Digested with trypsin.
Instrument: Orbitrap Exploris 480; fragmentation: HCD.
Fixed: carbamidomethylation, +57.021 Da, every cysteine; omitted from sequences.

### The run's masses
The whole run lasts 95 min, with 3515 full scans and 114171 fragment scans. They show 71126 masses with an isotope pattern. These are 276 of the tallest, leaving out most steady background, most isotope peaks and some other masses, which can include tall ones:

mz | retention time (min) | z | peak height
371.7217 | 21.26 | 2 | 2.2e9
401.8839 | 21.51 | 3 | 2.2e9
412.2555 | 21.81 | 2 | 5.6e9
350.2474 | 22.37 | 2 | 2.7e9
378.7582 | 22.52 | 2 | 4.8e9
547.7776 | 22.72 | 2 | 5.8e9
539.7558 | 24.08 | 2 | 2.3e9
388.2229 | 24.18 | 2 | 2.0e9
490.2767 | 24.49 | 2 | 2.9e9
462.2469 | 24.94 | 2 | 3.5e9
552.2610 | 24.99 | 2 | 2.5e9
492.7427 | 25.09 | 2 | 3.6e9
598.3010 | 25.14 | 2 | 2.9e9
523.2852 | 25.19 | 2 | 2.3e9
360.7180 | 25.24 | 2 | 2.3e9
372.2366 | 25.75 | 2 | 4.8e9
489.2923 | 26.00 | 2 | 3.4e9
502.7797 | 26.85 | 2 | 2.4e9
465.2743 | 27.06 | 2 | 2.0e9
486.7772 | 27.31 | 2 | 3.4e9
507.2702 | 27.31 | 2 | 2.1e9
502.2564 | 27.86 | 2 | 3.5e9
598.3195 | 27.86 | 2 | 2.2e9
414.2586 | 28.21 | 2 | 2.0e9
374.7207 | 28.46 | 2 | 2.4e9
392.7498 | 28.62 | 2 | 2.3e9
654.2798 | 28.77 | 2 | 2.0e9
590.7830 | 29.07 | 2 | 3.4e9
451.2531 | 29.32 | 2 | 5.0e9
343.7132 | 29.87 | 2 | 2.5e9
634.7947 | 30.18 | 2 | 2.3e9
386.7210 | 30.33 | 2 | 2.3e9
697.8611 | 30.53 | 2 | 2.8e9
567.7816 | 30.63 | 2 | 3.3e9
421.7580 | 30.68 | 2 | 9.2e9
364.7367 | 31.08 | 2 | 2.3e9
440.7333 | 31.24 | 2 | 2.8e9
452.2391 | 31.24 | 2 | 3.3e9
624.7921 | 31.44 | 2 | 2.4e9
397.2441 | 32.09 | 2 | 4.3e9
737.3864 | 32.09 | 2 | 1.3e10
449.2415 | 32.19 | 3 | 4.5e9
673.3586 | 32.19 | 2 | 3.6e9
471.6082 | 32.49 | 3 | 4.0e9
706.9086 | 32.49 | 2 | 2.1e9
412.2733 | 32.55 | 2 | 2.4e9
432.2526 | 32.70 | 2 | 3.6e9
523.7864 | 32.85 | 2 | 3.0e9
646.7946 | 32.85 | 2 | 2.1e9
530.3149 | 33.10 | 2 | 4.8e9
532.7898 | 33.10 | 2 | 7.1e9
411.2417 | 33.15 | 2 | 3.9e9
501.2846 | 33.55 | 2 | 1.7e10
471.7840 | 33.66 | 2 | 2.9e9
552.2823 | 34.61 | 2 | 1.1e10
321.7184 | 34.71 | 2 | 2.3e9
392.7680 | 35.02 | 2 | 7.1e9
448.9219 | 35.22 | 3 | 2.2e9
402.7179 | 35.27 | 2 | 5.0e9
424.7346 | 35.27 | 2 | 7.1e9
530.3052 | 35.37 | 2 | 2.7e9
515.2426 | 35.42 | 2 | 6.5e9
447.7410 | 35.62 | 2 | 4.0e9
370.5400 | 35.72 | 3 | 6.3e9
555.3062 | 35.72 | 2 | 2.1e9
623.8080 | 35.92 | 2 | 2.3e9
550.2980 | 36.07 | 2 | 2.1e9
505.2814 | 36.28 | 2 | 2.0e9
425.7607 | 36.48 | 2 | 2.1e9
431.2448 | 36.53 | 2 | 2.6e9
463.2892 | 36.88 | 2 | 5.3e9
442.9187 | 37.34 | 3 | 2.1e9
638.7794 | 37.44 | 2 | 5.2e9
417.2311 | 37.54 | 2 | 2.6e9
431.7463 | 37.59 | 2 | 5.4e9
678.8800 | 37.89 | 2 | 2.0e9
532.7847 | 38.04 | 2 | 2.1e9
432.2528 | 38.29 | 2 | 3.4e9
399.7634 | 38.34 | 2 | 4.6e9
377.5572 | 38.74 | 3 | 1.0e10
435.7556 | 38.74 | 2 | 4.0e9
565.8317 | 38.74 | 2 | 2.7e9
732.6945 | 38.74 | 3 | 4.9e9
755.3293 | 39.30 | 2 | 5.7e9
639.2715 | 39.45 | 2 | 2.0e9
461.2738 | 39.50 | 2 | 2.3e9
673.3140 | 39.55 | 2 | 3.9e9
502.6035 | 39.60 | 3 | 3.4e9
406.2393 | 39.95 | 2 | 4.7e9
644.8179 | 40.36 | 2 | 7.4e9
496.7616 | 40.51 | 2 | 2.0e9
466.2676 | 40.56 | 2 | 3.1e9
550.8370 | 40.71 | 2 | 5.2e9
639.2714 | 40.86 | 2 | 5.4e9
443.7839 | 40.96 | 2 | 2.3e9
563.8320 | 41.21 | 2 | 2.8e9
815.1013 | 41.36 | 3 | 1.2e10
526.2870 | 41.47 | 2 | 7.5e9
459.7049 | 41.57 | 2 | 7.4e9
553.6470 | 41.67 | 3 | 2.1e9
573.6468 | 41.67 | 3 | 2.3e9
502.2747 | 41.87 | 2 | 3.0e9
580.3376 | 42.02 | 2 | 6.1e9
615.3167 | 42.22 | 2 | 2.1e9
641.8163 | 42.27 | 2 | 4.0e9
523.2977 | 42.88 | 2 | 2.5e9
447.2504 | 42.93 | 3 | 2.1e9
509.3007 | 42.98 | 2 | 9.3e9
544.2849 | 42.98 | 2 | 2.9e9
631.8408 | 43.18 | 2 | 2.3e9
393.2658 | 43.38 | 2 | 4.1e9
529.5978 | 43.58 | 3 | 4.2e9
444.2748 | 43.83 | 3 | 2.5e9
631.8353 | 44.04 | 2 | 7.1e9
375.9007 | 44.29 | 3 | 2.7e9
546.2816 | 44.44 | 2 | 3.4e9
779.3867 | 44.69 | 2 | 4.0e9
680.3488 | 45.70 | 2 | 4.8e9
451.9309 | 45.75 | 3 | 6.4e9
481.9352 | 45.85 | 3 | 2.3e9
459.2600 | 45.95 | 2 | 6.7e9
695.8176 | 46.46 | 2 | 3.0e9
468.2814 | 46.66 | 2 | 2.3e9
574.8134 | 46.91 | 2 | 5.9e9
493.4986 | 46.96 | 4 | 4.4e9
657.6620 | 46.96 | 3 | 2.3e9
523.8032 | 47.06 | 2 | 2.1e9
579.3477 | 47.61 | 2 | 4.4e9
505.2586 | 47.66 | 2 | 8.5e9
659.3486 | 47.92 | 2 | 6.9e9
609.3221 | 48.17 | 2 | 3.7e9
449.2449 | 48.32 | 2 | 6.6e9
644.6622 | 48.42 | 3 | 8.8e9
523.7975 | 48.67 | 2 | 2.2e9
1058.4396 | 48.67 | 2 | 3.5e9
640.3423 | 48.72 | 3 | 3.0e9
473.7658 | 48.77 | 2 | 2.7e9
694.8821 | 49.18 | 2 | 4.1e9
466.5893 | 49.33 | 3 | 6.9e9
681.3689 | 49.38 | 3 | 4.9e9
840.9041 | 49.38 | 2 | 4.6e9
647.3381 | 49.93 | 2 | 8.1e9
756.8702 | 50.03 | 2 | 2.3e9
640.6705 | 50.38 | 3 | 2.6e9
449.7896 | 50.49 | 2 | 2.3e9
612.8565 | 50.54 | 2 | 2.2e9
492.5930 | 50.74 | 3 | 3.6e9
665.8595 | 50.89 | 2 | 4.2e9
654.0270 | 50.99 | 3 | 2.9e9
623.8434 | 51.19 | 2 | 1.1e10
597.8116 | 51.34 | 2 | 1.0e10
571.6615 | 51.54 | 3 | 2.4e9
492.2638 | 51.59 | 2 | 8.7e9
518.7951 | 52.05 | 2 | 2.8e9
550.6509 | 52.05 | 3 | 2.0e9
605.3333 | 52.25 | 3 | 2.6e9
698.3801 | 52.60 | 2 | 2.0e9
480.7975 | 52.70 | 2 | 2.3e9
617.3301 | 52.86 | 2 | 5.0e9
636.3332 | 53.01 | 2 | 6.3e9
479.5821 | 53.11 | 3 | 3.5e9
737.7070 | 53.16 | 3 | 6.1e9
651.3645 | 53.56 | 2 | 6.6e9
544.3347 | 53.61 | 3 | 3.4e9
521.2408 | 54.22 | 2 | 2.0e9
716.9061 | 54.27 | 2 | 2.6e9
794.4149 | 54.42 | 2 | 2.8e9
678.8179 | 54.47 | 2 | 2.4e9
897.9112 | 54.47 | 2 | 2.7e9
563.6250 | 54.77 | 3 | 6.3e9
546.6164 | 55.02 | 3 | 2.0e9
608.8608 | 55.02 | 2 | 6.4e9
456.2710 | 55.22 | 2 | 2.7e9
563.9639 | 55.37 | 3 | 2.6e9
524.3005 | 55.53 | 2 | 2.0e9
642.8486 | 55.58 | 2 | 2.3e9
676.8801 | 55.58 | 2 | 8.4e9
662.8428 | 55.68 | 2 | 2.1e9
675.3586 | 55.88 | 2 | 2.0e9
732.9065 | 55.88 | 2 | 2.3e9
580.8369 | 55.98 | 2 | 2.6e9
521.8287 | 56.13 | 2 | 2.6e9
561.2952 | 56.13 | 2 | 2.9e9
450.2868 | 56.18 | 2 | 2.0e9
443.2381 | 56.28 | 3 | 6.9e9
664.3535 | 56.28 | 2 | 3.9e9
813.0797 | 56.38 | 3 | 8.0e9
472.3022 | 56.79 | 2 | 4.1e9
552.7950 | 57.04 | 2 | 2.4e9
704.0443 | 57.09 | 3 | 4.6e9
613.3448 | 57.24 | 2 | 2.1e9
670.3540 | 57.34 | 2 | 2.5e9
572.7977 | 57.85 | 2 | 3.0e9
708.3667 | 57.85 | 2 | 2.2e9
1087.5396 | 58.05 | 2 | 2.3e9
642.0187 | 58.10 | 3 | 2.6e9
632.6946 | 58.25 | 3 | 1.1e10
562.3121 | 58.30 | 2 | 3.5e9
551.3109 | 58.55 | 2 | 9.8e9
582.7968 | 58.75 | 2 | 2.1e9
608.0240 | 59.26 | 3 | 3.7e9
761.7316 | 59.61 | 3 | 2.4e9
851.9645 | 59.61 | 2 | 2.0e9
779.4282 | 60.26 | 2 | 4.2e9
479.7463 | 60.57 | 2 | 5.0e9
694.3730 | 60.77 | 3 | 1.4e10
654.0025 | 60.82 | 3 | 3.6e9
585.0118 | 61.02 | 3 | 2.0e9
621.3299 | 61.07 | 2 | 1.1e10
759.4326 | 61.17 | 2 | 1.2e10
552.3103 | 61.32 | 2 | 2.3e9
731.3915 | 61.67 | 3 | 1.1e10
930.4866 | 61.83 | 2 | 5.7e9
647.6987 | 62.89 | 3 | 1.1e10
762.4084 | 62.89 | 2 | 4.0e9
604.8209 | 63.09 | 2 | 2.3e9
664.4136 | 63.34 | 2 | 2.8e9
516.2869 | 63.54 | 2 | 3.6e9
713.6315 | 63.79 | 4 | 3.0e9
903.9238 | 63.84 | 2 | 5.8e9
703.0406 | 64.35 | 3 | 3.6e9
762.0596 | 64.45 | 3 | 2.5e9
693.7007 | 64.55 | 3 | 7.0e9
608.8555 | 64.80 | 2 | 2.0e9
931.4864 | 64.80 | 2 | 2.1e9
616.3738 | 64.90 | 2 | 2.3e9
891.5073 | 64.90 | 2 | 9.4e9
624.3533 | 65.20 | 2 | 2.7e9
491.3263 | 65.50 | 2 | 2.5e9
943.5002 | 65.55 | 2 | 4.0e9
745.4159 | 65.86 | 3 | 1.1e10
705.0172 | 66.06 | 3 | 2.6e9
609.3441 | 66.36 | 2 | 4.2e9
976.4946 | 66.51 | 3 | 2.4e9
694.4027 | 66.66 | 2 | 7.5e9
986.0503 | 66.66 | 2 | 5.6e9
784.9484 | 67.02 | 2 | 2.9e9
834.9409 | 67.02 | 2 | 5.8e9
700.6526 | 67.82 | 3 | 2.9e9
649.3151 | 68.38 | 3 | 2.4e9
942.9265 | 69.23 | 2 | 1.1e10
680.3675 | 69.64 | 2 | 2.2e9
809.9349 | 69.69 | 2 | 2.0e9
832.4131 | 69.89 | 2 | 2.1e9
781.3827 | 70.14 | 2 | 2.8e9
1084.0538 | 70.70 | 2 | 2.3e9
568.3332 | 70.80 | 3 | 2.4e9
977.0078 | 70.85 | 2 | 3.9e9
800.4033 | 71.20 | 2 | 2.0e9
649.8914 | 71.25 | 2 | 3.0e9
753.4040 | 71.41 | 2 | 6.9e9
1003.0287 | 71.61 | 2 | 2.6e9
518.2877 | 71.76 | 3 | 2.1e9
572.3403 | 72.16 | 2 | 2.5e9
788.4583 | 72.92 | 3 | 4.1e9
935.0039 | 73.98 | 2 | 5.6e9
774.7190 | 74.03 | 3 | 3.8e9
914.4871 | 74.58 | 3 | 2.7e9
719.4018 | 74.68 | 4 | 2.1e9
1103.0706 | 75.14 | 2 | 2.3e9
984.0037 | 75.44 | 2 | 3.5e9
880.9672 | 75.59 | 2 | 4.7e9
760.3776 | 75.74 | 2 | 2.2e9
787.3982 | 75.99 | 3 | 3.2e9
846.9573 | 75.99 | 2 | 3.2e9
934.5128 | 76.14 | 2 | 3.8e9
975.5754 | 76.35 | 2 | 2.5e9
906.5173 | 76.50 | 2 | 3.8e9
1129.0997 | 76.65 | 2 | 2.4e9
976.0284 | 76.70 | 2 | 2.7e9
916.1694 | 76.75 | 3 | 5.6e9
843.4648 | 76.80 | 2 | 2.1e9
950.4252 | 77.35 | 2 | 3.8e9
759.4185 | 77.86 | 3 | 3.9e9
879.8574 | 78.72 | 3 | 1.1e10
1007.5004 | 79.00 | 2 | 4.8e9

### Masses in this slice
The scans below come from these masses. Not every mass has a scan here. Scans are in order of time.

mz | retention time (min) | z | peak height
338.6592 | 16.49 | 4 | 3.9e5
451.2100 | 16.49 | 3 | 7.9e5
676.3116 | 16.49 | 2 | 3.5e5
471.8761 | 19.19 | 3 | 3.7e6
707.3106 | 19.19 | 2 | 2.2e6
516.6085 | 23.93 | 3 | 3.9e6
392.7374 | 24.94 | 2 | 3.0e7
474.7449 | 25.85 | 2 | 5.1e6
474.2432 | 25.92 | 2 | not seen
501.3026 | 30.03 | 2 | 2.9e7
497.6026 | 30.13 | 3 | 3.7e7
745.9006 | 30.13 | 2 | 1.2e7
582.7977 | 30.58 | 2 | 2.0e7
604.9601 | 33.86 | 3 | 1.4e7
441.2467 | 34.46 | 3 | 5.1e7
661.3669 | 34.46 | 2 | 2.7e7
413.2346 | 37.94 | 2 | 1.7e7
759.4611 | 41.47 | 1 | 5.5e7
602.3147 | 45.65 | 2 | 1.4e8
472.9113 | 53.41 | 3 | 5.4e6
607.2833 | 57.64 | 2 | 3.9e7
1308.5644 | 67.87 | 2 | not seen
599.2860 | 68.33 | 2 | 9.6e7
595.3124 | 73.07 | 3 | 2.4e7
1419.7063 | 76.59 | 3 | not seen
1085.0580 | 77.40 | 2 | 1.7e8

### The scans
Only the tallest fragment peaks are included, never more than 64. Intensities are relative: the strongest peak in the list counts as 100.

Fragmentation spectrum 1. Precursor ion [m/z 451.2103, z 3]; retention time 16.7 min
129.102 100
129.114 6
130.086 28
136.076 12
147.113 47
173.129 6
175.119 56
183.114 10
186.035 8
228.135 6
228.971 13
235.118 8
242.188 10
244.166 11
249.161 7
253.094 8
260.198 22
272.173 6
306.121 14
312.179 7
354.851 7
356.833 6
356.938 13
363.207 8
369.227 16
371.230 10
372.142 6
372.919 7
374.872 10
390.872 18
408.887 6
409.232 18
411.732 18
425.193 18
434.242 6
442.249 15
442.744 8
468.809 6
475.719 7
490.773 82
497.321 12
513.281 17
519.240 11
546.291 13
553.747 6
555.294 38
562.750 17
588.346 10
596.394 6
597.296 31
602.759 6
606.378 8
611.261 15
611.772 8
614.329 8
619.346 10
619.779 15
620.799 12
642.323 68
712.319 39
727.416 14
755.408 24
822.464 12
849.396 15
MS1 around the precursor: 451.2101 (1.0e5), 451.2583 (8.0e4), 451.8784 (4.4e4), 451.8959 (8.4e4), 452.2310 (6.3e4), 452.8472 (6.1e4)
Candidate sequences:
1. INSSTHS[Formyl]GMPHR | 0.90
Assigned peaks:
mz,ion
175.119,y1 +R
312.179,y2 +H
409.232,y3 +P
597.296,y5 +GM
712.319,y6 +S[Formyl]
425.193,y7 2+ +H
475.719,y8 2+ +T
519.240,y9 2+ +S
562.750,y10 2+ +S
619.779,y11 2+ +N
228.135,b2 +IN
553.747,y10-H2O 2+
611.261,y11-NH3 2+
129.114,R immonium

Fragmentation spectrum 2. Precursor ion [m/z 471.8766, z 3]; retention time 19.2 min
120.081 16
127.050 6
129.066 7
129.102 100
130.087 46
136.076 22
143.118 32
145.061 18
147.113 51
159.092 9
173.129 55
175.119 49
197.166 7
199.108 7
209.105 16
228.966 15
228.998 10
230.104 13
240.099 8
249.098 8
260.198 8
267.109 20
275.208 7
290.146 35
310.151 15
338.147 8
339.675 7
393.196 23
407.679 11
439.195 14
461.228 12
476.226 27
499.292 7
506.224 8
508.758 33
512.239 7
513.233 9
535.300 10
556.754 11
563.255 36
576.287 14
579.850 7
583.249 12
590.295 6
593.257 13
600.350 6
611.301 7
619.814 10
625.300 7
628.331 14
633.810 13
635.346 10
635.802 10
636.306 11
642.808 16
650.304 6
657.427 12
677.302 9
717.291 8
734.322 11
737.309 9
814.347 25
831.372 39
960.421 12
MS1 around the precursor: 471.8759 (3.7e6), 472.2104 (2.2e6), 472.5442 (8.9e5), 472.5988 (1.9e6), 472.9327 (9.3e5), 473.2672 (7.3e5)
Candidate sequences:
1. GSTAHEPGNSWDR | 0.99
Assigned peaks:
mz,ion
175.119,y1 +R
290.146,y2 +D
476.226,y3 +W
563.255,y4 +S
677.302,y5 +N
734.322,y6 +G
831.372,y7 +P
960.421,y8 +E
145.061,b2 +GS
583.249,b6
230.104,y3-NH3 2+
717.291,y6-NH3
814.347,y7-NH3
407.679,y7-NH3 2+
127.050,b2-H2O
310.151,int TAH
338.147,int AHE
439.195,int TAHE
159.092,W immonium

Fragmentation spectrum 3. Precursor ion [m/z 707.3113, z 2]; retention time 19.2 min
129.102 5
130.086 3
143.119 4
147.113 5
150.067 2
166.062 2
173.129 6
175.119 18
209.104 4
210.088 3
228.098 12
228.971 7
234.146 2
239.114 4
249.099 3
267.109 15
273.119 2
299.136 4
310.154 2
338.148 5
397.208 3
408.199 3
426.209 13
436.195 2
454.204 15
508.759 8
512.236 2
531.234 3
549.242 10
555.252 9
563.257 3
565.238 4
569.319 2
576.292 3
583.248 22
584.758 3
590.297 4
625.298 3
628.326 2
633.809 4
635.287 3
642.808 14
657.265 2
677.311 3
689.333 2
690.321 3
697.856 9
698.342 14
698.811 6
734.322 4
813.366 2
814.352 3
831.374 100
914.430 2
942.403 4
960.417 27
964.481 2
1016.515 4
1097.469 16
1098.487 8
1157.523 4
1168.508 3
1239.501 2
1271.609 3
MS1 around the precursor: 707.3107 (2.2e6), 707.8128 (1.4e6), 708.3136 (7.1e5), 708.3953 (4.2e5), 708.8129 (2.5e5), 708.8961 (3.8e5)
The same neutral mass as scan 2, in a different charge state and at about the same time. Shared peaks include that scan's b6, y1, y4, y6, y7 and y8.
Candidate sequences:
1. GSTAHEPGNSWDR | 0.99
Assigned peaks:
mz,ion
175.119,y1 +R
563.257,y4 +SWD
734.322,y6 +GN
831.374,y7 +P
960.417,y8 +E
1097.469,y9 +H
549.242,y9 2+
1168.508,y10 +A
584.758,y10 2+
635.287,y11 2+ +T
454.204,b5
583.248,b6 +E
1239.501,b12
273.119,y2-NH3
813.366,y7-H2O
814.352,y7-NH3
942.403,y8-H2O
228.098,b3-H2O
299.136,b4-H2O
436.195,b5-H2O
565.238,b6-H2O
426.209,a5
555.252,a6
209.104,int AH
239.114,int HE-CO
249.099,int HE-H2O
267.109,int HE
310.154,int TAH
338.148,int AHE
657.265,int PGNSWD

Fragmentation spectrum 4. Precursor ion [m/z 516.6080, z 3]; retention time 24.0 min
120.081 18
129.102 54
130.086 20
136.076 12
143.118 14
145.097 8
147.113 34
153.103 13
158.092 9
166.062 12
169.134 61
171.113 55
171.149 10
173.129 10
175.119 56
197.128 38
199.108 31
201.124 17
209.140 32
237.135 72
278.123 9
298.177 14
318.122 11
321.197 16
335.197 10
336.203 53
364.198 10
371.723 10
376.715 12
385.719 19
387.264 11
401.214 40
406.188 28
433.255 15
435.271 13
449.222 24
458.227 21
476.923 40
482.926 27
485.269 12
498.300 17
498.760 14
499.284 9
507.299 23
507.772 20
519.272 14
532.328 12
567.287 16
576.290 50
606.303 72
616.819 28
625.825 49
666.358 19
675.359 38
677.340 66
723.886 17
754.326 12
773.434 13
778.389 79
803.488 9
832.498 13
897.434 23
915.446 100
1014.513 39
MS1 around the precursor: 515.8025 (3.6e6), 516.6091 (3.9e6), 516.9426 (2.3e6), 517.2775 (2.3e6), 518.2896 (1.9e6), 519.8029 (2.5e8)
Candidate sequences:
1. TPVVHVHTASIACR | 0.99
Assigned peaks:
mz,ion
175.119,y1 +R
406.188,y3 +AC
519.272,y4 +I
606.303,y5 +S
677.340,y6 +A
778.389,y7 +T
915.446,y8 +H
458.227,y8 2+
1014.513,y9 +V
576.290,y10 2+ +H
625.825,y11 2+ +V
675.359,y12 2+ +V
723.886,y13 2+ +P
482.926,y13 3+
199.108,b2 +TP
298.177,b3 +V
385.719,b7 2+
158.092,y1-NH3
318.122,y2-NH3
897.434,y8-H2O
449.222,y8-H2O 2+
498.760,y9-H2O 2+
567.287,y10-H2O 2+
616.819,y11-H2O 2+
666.358,y12-H2O 2+
376.715,b7-H2O 2+
171.113,a2
169.134,int PV-CO
173.129,int SI-CO
197.128,int PV
201.124,int SI
209.140,int VH-CO
237.135,int VH
336.203,int VVH
433.255,int PVVH
435.271,int VVHV
532.328,int PVVHV

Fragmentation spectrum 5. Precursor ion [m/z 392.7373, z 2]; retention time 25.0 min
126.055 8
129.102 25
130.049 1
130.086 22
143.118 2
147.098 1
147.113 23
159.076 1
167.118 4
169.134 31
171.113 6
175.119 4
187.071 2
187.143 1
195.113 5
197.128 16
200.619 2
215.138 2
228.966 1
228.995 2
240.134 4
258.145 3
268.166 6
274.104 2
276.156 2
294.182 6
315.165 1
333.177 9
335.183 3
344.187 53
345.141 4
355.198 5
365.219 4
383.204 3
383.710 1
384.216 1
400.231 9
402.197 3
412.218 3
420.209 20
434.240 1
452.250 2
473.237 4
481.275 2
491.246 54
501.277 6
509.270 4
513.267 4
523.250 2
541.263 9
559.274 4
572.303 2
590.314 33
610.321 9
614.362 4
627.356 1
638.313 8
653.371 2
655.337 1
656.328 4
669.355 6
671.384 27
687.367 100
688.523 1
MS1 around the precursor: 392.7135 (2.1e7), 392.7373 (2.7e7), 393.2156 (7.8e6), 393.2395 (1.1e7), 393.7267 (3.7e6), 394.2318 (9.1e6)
Candidate sequences:
1. IGLTPQR | 0.80
Assigned peaks:
mz,ion
175.119,y1 +R
400.231,y3 +PQ
501.277,y4 +T
614.362,y5 +L
671.384,y6 +G
171.113,b2 +IG
383.204,y3-NH3
653.371,y6-H2O
143.118,a2

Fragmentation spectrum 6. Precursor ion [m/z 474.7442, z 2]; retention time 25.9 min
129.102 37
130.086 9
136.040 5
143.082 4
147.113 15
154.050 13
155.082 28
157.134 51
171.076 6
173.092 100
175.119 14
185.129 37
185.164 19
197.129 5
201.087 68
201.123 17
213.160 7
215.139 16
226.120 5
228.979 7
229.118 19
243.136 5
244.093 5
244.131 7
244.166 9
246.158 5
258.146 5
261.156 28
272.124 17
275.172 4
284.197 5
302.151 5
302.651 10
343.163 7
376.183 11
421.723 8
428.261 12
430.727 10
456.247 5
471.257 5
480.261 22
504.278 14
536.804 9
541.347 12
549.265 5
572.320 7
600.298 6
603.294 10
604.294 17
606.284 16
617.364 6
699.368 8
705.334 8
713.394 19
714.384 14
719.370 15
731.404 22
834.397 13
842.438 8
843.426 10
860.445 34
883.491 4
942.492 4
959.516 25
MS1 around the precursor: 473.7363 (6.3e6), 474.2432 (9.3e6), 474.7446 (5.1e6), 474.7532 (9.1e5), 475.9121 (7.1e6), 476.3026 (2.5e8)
Candidate sequences:
1. IDIGTSGER as its M+1 isotope | 0.90
Assigned peaks:
mz,ion
175.119,y1 +R
549.265,y5
606.284,y6 +G
719.370,y7 +I
834.397,y8 +D
229.118,b2 +ID
201.123,a2

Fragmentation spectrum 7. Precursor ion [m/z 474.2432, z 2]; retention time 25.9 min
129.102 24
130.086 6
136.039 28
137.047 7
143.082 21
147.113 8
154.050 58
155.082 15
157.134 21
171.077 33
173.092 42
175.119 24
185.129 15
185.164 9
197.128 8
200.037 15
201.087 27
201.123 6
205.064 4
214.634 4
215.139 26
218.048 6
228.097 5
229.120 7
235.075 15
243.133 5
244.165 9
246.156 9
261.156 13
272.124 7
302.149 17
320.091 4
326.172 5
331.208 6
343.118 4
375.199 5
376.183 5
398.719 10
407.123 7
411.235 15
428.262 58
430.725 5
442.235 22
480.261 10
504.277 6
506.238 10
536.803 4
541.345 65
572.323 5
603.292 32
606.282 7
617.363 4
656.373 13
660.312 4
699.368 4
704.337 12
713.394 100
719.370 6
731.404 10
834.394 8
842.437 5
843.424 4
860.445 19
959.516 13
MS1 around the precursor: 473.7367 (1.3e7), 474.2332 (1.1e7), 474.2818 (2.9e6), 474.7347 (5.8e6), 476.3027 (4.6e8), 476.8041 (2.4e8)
Candidate sequences:
1. IDIGTSGER | 0.70
Assigned peaks:
mz,ion
175.119,y1 +R
606.282,y6
719.370,y7 +I
834.394,y8 +D
229.120,b2 +ID
201.123,a2
Likely interfering peptide: SM[Oxidation]GDLPGVR [z=2] - b2 235.075, y3 331.208, b4 407.123, y4 428.262, y5 541.345, y6 656.373, y7 713.394

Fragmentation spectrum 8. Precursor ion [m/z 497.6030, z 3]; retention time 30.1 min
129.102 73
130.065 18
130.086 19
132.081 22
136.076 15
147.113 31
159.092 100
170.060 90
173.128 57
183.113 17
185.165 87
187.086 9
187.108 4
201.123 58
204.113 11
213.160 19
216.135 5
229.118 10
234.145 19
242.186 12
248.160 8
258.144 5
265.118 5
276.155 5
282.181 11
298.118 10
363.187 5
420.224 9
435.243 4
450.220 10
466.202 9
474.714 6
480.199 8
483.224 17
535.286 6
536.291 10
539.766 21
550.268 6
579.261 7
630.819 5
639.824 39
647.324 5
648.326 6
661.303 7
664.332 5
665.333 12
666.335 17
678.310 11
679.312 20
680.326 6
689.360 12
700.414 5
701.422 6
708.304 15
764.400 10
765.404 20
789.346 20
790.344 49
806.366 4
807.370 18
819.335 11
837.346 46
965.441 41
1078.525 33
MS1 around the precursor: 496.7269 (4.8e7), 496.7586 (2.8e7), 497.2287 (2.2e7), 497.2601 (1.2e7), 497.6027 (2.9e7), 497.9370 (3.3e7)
Candidate sequences: no reliable match

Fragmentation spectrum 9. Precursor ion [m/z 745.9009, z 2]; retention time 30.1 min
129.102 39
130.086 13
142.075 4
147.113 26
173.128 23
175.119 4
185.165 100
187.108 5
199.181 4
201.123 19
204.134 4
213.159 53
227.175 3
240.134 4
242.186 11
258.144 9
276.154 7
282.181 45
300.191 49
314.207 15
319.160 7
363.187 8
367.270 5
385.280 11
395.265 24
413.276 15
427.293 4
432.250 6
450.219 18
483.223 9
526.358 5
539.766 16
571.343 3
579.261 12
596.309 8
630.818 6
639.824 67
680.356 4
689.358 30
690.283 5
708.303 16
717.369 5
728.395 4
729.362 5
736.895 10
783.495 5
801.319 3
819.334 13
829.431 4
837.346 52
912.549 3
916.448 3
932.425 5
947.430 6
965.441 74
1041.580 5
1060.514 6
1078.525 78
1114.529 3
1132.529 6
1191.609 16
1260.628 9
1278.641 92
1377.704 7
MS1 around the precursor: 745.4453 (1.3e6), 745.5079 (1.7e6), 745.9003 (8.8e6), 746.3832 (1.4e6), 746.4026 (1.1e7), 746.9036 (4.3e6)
Candidate sequences: unidentified

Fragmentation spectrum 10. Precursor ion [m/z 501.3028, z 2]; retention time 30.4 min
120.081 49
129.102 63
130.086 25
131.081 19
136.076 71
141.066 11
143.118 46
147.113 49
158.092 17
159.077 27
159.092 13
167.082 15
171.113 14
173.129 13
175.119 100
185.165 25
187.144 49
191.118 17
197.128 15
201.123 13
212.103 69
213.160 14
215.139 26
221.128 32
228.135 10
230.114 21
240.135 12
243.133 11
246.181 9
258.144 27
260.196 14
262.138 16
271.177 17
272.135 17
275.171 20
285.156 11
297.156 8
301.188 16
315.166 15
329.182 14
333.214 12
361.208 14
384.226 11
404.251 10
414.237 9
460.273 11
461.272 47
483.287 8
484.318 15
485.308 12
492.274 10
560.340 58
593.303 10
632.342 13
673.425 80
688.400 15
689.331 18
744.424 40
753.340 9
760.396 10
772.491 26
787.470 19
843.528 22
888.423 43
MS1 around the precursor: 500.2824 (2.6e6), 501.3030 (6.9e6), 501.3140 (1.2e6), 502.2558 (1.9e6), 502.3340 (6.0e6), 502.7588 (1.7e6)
Candidate sequences:
1. ASAVLVGASVK | 0.99
Assigned peaks:
mz,ion
147.113,y1 +K
246.181,y2 +V
333.214,y3 +S
404.251,y4 +A
461.272,y5 +G
560.340,y6 +V
673.425,y7 +L
772.491,y8 +V
843.528,y9 +A
159.077,b2 +AS
230.114,b3 +A
329.182,b4 +V
129.102,y1-H2O
130.086,y1-NH3
141.066,b2-H2O
212.103,b3-H2O
131.081,a2
301.188,a4
228.135,int VGA
240.135,int SAV-H2O
258.144,int SAV
315.166,int VGAS

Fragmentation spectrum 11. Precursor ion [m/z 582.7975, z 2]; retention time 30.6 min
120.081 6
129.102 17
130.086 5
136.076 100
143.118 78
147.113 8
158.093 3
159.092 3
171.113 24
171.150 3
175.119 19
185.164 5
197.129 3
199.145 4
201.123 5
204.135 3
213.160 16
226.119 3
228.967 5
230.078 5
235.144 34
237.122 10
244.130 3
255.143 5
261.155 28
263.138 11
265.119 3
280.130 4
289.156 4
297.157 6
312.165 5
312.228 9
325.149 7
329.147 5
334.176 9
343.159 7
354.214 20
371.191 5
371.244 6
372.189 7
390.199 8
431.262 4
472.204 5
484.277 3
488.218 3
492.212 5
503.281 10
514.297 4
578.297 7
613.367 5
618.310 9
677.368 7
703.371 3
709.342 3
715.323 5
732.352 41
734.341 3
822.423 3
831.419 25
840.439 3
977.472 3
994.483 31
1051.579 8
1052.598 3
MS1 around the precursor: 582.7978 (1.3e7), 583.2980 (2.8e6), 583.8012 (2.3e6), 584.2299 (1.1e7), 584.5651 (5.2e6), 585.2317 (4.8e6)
Candidate sequences:
1. AVYVNDLENK | 0.99
Assigned peaks:
mz,ion
147.113,y1 +K
261.155,y2 +N
390.199,y3 +E
503.281,y4 +L
618.310,y5 +D
732.352,y6 +N
831.419,y7 +V
994.483,y8 +Y
171.113,b2 +AV
334.176,b3 +Y
129.102,y1-H2O
130.086,y1-NH3
244.130,y2-NH3
372.189,y3-H2O
715.323,y6-NH3
143.118,a2
230.078,int ND
235.144,int VY-CO
263.138,int VY
329.147,int VND
343.159,int NDL
472.204,int NDLE
492.212,int YVND
136.076,Y immonium

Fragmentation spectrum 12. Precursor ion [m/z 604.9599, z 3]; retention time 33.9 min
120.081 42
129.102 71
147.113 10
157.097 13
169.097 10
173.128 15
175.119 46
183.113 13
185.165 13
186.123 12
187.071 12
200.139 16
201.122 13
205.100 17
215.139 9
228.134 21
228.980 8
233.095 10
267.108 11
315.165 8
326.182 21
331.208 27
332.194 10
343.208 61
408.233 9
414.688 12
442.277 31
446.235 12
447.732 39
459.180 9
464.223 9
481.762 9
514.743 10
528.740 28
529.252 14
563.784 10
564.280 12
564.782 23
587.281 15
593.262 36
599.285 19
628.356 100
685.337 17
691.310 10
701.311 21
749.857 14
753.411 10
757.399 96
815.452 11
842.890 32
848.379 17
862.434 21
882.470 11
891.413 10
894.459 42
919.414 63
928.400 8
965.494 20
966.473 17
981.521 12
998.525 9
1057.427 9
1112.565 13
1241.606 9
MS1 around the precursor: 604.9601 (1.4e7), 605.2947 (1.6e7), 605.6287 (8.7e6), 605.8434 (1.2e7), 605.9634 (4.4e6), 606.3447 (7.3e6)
Candidate sequences:
1. KGEEGAEFAHEWVPAR | 0.99
Assigned peaks:
mz,ion
175.119,y1 +R
343.208,y3 +PA
442.277,y4 +V
628.356,y5 +W
757.399,y6 +E
894.459,y7 +H
447.732,y7 2+
965.494,y8 +A
1112.565,y9 +F
1241.606,y10 +E
685.337,y12 2+ +GA
749.857,y13 2+ +E
842.890,y15 2+ +GE
186.123,b2 +KG
315.165,b3 +E
701.311,b7
848.379,b8 +F
919.414,b9 +A
528.740,b10 2+ +H
593.262,b11 2+ +E
326.182,y3-NH3
169.097,b2-NH3
599.285,prec-NH3 3+
187.071,int GE
267.108,int HE
120.081,F immonium

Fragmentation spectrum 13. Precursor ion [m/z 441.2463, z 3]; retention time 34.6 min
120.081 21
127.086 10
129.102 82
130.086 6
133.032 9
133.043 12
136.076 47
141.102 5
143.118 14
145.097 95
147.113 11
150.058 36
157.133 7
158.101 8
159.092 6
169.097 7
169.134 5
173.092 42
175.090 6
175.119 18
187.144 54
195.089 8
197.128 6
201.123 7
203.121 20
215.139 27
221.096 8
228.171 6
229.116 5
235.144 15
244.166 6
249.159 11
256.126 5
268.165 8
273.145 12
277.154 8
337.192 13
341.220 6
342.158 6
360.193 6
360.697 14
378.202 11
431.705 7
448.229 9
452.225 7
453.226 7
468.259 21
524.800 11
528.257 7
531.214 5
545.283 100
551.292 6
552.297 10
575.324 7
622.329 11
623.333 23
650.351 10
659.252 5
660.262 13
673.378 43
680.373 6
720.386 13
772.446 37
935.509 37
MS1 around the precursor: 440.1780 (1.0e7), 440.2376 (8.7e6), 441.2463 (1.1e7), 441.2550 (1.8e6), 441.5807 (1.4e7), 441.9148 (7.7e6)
Candidate sequences:
1. TATLYVKPWSR | 0.99
Assigned peaks:
mz,ion
175.119,y1 +R
448.229,y3 +WS
545.283,y4 +P
273.145,y4 2+
673.378,y5 +K
337.192,y5 2+
772.446,y6 +V
935.509,y7 +Y
468.259,y7 2+
524.800,y8 2+ +L
575.324,y9 2+ +T
173.092,b2 +TA
528.257,y4-NH3
256.126,b3-H2O
145.097,a2
187.144,int TL-CO
197.128,int TL-H2O
215.139,int TL
228.171,int VK
249.159,int LY-CO
277.154,int LY
360.193,int TLY-H2O
378.202,int TLY
136.076,Y immonium
159.092,W immonium

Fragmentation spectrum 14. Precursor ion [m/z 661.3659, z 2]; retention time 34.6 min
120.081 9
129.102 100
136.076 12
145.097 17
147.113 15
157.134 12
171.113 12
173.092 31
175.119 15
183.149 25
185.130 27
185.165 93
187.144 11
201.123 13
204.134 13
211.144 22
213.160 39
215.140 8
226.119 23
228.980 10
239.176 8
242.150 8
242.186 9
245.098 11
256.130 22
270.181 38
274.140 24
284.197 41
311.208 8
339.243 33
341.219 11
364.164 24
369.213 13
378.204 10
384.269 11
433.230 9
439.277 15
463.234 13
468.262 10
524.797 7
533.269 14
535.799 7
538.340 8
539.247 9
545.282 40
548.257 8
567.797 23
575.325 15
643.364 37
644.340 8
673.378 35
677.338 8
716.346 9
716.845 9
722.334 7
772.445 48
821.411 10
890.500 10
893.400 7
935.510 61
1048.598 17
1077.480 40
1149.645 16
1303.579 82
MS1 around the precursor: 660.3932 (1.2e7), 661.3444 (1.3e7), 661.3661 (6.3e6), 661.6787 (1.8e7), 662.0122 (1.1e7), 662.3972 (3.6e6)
Same neutral mass as scan 13, in a different charge state and at about the same time. Recurring here: scan 13's y1, y4, y5, y6, y7, y7 2+, y8 2+ and y9 2+.
Candidate sequences:
1. TATLYVKPWSR | 0.99
Assigned peaks:
mz,ion
175.119,y1 +R
545.282,y4 +PWS
673.378,y5 +K
772.445,y6 +V
935.510,y7 +Y
468.262,y7 2+
1048.598,y8 +L
524.797,y8 2+
1149.645,y9 +T
575.325,y9 2+
173.092,b2 +TA
274.140,b3 +T
256.130,b3-H2O
369.213,b4-H2O
145.097,a2
378.204,int TLY
136.076,Y immonium

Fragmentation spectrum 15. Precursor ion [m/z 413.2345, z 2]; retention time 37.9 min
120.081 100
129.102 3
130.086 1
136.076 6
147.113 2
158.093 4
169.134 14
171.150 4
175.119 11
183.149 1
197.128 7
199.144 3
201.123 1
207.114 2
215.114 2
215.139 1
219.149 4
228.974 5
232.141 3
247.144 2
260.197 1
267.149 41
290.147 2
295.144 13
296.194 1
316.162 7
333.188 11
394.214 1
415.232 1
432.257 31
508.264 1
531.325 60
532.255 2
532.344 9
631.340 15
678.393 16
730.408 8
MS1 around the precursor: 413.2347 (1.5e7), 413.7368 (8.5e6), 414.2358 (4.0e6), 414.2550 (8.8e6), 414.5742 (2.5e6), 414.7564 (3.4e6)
Candidate sequences:
1. FFVVTGR | 0.99
Assigned peaks:
mz,ion
175.119,y1 +R
232.141,y2 +G
333.188,y3 +T
432.257,y4 +V
531.325,y5 +V
678.393,y6 +F
295.144,b2 +FF
394.214,b3 +V
158.093,y1-NH3
215.114,y2-NH3
316.162,y3-NH3
415.232,y4-NH3
267.149,a2
171.150,int VV-CO
199.144,int VV
201.123,int VT
219.149,int FV-CO
247.144,int FV
120.081,F immonium

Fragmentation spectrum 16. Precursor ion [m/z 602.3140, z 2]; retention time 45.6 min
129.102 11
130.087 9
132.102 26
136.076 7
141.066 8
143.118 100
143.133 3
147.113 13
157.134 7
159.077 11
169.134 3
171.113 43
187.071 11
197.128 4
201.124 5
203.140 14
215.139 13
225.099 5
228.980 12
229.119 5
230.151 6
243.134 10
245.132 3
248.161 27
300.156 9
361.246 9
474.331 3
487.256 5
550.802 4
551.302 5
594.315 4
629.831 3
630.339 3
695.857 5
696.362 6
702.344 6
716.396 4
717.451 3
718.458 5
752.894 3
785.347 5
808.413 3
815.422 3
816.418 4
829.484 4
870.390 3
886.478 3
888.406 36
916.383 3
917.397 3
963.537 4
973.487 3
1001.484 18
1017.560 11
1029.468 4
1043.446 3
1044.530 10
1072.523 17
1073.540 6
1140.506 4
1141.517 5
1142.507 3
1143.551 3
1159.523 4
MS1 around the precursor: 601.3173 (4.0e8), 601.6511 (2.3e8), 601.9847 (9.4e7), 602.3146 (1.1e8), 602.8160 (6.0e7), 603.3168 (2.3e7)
Candidate sequences:
1. GESTLREDLAI | 0.99
Assigned peaks:
mz,ion
132.102,y1 +I
203.140,y2 +A
716.396,y6
829.484,y7 +L
1017.560,y9 +ST
187.071,b2 +GE
888.406,b8
1001.484,b9 +L
1072.523,b10 +A
870.390,b8-H2O
159.077,a2
1044.530,a10
Likely interfering peptide: AVELMASHNMGSVIITK [z=3] - y1 147.113, b2 171.113, y2 248.161, b3 300.156, y3 361.246, y4 474.331, y7 717.451, b11 1141.517

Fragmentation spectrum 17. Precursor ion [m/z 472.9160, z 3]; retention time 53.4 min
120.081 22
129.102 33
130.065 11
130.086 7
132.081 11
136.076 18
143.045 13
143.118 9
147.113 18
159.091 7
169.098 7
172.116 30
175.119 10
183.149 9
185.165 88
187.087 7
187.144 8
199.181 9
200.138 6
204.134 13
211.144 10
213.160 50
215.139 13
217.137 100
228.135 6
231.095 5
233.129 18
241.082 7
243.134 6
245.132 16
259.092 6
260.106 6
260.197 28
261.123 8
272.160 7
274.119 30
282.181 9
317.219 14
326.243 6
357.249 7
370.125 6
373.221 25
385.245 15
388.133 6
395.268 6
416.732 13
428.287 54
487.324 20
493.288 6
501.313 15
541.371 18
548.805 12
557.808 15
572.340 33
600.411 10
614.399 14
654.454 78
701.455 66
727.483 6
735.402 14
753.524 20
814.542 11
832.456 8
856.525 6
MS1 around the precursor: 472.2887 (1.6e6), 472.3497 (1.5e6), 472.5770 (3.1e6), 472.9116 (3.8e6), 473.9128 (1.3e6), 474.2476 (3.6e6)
Candidate sequences:
1. DWEEELLKPTR as its M+1 isotope | 0.90
Assigned peaks:
mz,ion
175.119,y1 +R
373.221,y3 +PT
501.313,y4 +K
614.399,y5 +L
727.483,y6 +L
856.525,y7 +E
493.288,y8 2+ +E
557.808,y9 2+ +E
548.805,y9-H2O 2+
274.119,a2
159.091,W immonium

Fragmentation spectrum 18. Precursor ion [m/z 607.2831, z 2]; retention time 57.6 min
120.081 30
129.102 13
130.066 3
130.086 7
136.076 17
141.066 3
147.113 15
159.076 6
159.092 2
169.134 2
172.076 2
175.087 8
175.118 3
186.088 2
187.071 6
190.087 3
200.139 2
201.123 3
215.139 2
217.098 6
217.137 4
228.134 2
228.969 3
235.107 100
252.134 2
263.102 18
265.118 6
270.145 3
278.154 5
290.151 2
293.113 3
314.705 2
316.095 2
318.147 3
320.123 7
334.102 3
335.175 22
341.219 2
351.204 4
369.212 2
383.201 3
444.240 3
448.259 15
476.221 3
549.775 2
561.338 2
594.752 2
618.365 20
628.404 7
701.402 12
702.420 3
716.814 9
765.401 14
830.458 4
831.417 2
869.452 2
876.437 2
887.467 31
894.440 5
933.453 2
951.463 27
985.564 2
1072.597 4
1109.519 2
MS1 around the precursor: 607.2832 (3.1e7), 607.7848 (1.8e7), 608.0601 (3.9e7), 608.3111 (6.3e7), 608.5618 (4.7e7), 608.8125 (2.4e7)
Candidate sequences:
1. DFGEM[Oxidation]GLLGMK | 0.99
Assigned peaks:
mz,ion
147.113,y1 +K
278.154,y2 +M
335.175,y3 +G
448.259,y4 +L
561.338,y5 +L
618.365,y6 +G
765.401,y7 +M[Oxidation]
383.201,y7 2+
894.440,y8 +E
951.463,y9 +G
549.775,y10 2+ +F
263.102,b2 +DF
320.123,b3 +G
129.102,y1-H2O
130.086,y1-NH3
318.147,y3-NH3
701.402,y7-CH4SO
351.204,y7-CH4SO 2+
876.437,y8-H2O
887.467,y9-CH4SO
933.453,y9-H2O
235.107,a2
159.076,int GE-CO
187.071,int GE
341.219,int GLLG
120.081,F immonium

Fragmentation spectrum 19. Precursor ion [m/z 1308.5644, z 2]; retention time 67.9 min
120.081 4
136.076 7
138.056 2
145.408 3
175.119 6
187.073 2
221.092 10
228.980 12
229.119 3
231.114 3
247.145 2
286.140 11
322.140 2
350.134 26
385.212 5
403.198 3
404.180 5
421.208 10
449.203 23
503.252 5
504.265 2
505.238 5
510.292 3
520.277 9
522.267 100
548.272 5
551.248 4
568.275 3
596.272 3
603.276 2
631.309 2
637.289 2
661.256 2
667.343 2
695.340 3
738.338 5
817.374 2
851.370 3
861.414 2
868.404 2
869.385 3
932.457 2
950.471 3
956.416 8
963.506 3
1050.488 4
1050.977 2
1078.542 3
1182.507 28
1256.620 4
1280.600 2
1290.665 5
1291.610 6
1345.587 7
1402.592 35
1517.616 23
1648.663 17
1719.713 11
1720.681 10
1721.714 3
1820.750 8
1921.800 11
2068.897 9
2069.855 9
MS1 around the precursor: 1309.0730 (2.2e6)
Candidate sequences:
1. YGEVVFTTAMN[Deamidated]GYPESMTDPSYR | 0.99
Assigned peaks:
mz,ion
175.119,y1 +R
522.267,y4 +PSY
637.289,y5 +D
738.338,y6 +T
869.385,y7 +M
956.416,y8 +S
1182.507,y10 +PE
1345.587,y11 +Y
1402.592,y12 +G
1517.616,y13 +N[Deamidated]
1648.663,y14 +M
1719.713,y15 +A
1820.750,y16 +T
1921.800,y17 +T
221.092,b2 +YG
350.134,b3 +E
449.203,b4 +V
548.272,b5 +V
695.340,b6 +F
505.238,y4-NH3
851.370,y7-H2O
950.471,b9-H2O
322.140,a3
421.208,a4
520.277,a5
667.343,a6
187.073,int GE
229.119,int EV
247.145,int VF
286.140,int GEV
120.081,F immonium
136.076,Y immonium

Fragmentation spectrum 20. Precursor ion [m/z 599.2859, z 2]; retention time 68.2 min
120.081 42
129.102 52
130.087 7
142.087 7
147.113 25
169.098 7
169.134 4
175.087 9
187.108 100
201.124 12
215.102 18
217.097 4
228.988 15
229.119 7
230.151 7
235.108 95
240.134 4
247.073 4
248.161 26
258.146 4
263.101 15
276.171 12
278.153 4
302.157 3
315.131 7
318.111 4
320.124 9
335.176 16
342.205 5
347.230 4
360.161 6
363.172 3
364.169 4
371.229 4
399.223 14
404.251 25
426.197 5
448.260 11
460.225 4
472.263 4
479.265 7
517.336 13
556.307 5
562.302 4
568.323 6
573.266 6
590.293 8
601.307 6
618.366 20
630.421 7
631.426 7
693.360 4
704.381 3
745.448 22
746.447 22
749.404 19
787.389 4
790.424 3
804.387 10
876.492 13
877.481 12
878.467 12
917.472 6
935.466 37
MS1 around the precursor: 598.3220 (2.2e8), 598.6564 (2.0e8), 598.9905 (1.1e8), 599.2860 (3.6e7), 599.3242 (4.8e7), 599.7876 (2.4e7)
Relative to scan 18, the neutral mass is about 15.99 Da lighter. Recurring here: that scan's b2, b3, y1, y2, y3, y4 and y6. Shifted by that mass: scan 18's y7 to 749.404, y9 to 935.466.
Candidate sequences:
1. DFGEMGLLGMK | 0.99
Assigned peaks:
mz,ion
147.113,y1 +K
278.153,y2 +M
335.176,y3 +G
448.260,y4 +L
618.366,y6 +GL
749.404,y7 +M
935.466,y9 +GE
263.101,b2 +DF
320.124,b3 +G
129.102,y1-H2O
130.087,y1-NH3
917.472,y9-H2O
235.108,a2
318.111,int GEM
120.081,F immonium
Likely interfering peptide: DVFKEGQLMDIIGVTK [z=3] - b2 215.102, y2 248.161, y3 347.230, y4 404.251, y5 517.336, y6 630.421, y7 745.448, b7 804.387, y8 876.492

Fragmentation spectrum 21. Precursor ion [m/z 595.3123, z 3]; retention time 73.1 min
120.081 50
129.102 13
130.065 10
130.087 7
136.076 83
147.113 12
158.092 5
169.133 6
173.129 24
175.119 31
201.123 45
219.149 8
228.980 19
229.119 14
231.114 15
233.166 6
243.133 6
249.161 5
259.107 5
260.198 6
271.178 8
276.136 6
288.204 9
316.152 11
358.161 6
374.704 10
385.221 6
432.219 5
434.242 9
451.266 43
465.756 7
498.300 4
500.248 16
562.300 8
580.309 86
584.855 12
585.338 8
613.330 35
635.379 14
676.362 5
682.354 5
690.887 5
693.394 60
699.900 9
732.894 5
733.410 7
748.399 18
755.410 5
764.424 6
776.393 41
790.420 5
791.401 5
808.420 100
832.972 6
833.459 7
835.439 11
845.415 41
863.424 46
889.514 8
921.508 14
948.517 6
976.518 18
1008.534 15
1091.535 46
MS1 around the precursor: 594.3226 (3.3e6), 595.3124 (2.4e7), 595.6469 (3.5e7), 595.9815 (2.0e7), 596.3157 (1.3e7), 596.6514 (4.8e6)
Candidate sequences:
1. DIRDLYSLDIEYLR | 0.99
Assigned peaks:
mz,ion
175.119,y1 +R
288.204,y2 +L
451.266,y3 +Y
580.309,y4 +E
693.394,y5 +I
808.420,y6 +D
921.508,y7 +L
1008.534,y8 +S
229.119,b2 +DI
385.221,b3 +R
500.248,b4 +D
613.330,b5 +L
776.393,b6 +Y
863.424,b7 +S
432.219,b7 2+
976.518,b8 +L
1091.535,b9 +D
158.092,y1-NH3
271.178,y2-NH3
434.242,y3-NH3
562.300,y4-H2O
676.362,y5-NH3
790.420,y6-H2O
791.401,y6-NH3
845.415,b7-H2O
201.123,a2
585.338,a5
748.399,a6
948.517,a8
243.133,int IE
316.152,int SLD
358.161,int DIE
498.300,int IRDL
136.076,Y immonium

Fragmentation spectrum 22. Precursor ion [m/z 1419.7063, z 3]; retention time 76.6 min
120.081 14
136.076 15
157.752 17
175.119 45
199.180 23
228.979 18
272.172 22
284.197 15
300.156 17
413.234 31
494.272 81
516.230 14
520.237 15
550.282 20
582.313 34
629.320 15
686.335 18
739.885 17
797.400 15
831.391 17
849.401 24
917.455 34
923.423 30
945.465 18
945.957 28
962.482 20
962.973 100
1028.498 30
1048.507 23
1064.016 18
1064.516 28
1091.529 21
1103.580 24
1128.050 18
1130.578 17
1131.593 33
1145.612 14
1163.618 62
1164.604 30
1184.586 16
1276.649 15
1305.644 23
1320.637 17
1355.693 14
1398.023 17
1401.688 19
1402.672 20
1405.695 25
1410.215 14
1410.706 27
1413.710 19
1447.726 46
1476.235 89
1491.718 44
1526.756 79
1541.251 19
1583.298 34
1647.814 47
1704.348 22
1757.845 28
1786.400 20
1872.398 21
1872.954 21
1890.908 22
Candidate sequences:
1. LGIETGDYIELTGPSGTALLQAMPAYDISDGEIRVDGYVR as its M+1 isotope | 0.99
Assigned peaks:
mz,ion
175.119,y1 +R
494.272,y4 +GYV
1163.618,y10
582.313,y10 2+
739.885,y13 2+ +ISD
797.400,y14 2+ +D
962.973,y17 2+ +PAY
1028.498,y18 2+ +M
1064.016,y19 2+ +A
1128.050,y20 2+ +Q
1184.586,y21 2+ +L
1276.649,y23 2+ +AL
1355.693,y25 2+ +GT
1447.726,y27 2+ +PS
1476.235,y28 2+ +G
1526.756,y29 2+ +T
1583.298,y30 2+ +L
1647.814,y31 2+ +E
1704.348,y32 2+ +I
284.197,b3 +LGI
686.335,b7
849.401,b8 +Y
962.482,b9 +I
1091.529,b10 +E
1305.644,b12 +LT
1145.612,y10-H2O
831.391,b8-H2O
1757.845,b18-H2O
1413.710,prec-NH3 3+
300.156,int GIE
136.076,Y immonium
1064.516,y19 2+ isotope

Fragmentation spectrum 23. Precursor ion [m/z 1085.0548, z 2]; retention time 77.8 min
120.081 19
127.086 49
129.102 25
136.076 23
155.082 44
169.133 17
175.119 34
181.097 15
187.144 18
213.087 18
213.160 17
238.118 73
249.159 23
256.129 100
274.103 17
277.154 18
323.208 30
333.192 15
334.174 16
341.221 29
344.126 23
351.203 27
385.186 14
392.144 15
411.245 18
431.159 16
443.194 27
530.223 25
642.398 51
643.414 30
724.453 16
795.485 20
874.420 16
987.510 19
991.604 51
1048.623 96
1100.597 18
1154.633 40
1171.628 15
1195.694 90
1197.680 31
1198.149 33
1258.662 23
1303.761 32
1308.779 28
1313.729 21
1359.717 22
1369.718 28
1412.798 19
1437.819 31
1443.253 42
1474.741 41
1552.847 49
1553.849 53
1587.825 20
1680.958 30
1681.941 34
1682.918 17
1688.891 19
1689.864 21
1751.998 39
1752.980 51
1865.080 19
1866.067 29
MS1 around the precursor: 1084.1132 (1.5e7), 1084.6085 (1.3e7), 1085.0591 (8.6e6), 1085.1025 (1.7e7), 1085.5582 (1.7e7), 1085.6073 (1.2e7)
Candidate sequences:
1. YLGFTIDTSALLQEAEEIR | 0.99
Assigned peaks:
mz,ion
175.119,y1 +R
874.420,y7
987.510,y8 +L
1100.597,y9 +L
1171.628,y10 +A
1258.662,y11 +S
1359.717,y12 +T
1474.741,y13 +D
1587.825,y14 +I
1688.891,y15 +T
277.154,b2 +YL
334.174,b3 +G
249.159,a2
120.081,F immonium
136.076,Y immonium

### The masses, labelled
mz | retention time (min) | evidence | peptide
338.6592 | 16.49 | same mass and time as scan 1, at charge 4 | INSSTHS[Formyl]GMPHR
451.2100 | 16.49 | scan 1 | INSSTHS[Formyl]GMPHR
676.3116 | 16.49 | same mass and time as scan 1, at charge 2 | INSSTHS[Formyl]GMPHR
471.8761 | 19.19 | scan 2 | GSTAHEPGNSWDR
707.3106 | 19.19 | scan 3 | GSTAHEPGNSWDR
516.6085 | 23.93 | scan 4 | TPVVHVHTASIACR
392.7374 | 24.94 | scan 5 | IGLTPQR (uncertain)
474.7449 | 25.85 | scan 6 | IDIGTSGER as its M+1 isotope
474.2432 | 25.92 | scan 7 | IDIGTSGER (uncertain)
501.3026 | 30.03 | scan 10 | ASAVLVGASVK
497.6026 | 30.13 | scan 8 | unassigned
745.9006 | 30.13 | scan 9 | unassigned
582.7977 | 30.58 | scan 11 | AVYVNDLENK
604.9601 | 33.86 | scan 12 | KGEEGAEFAHEWVPAR
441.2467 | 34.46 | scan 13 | TATLYVKPWSR
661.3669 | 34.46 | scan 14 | TATLYVKPWSR
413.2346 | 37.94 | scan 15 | FFVVTGR
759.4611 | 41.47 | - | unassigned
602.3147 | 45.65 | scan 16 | GESTLREDLAI
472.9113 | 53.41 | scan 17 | DWEEELLKPTR as its M+1 isotope
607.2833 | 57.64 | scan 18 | DFGEM[Oxidation]GLLGMK
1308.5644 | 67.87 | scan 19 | YGEVVFTTAMN[Deamidated]GYPESMTDPSYR
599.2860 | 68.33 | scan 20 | DFGEMGLLGMK
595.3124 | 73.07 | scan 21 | DIRDLYSLDIEYLR
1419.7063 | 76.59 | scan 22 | LGIETGDYIELTGPSGTALLQAMPAYDISDGEIRVDGYVR as its M+1 isotope
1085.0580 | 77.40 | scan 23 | YLGFTIDTSALLQEAEEIR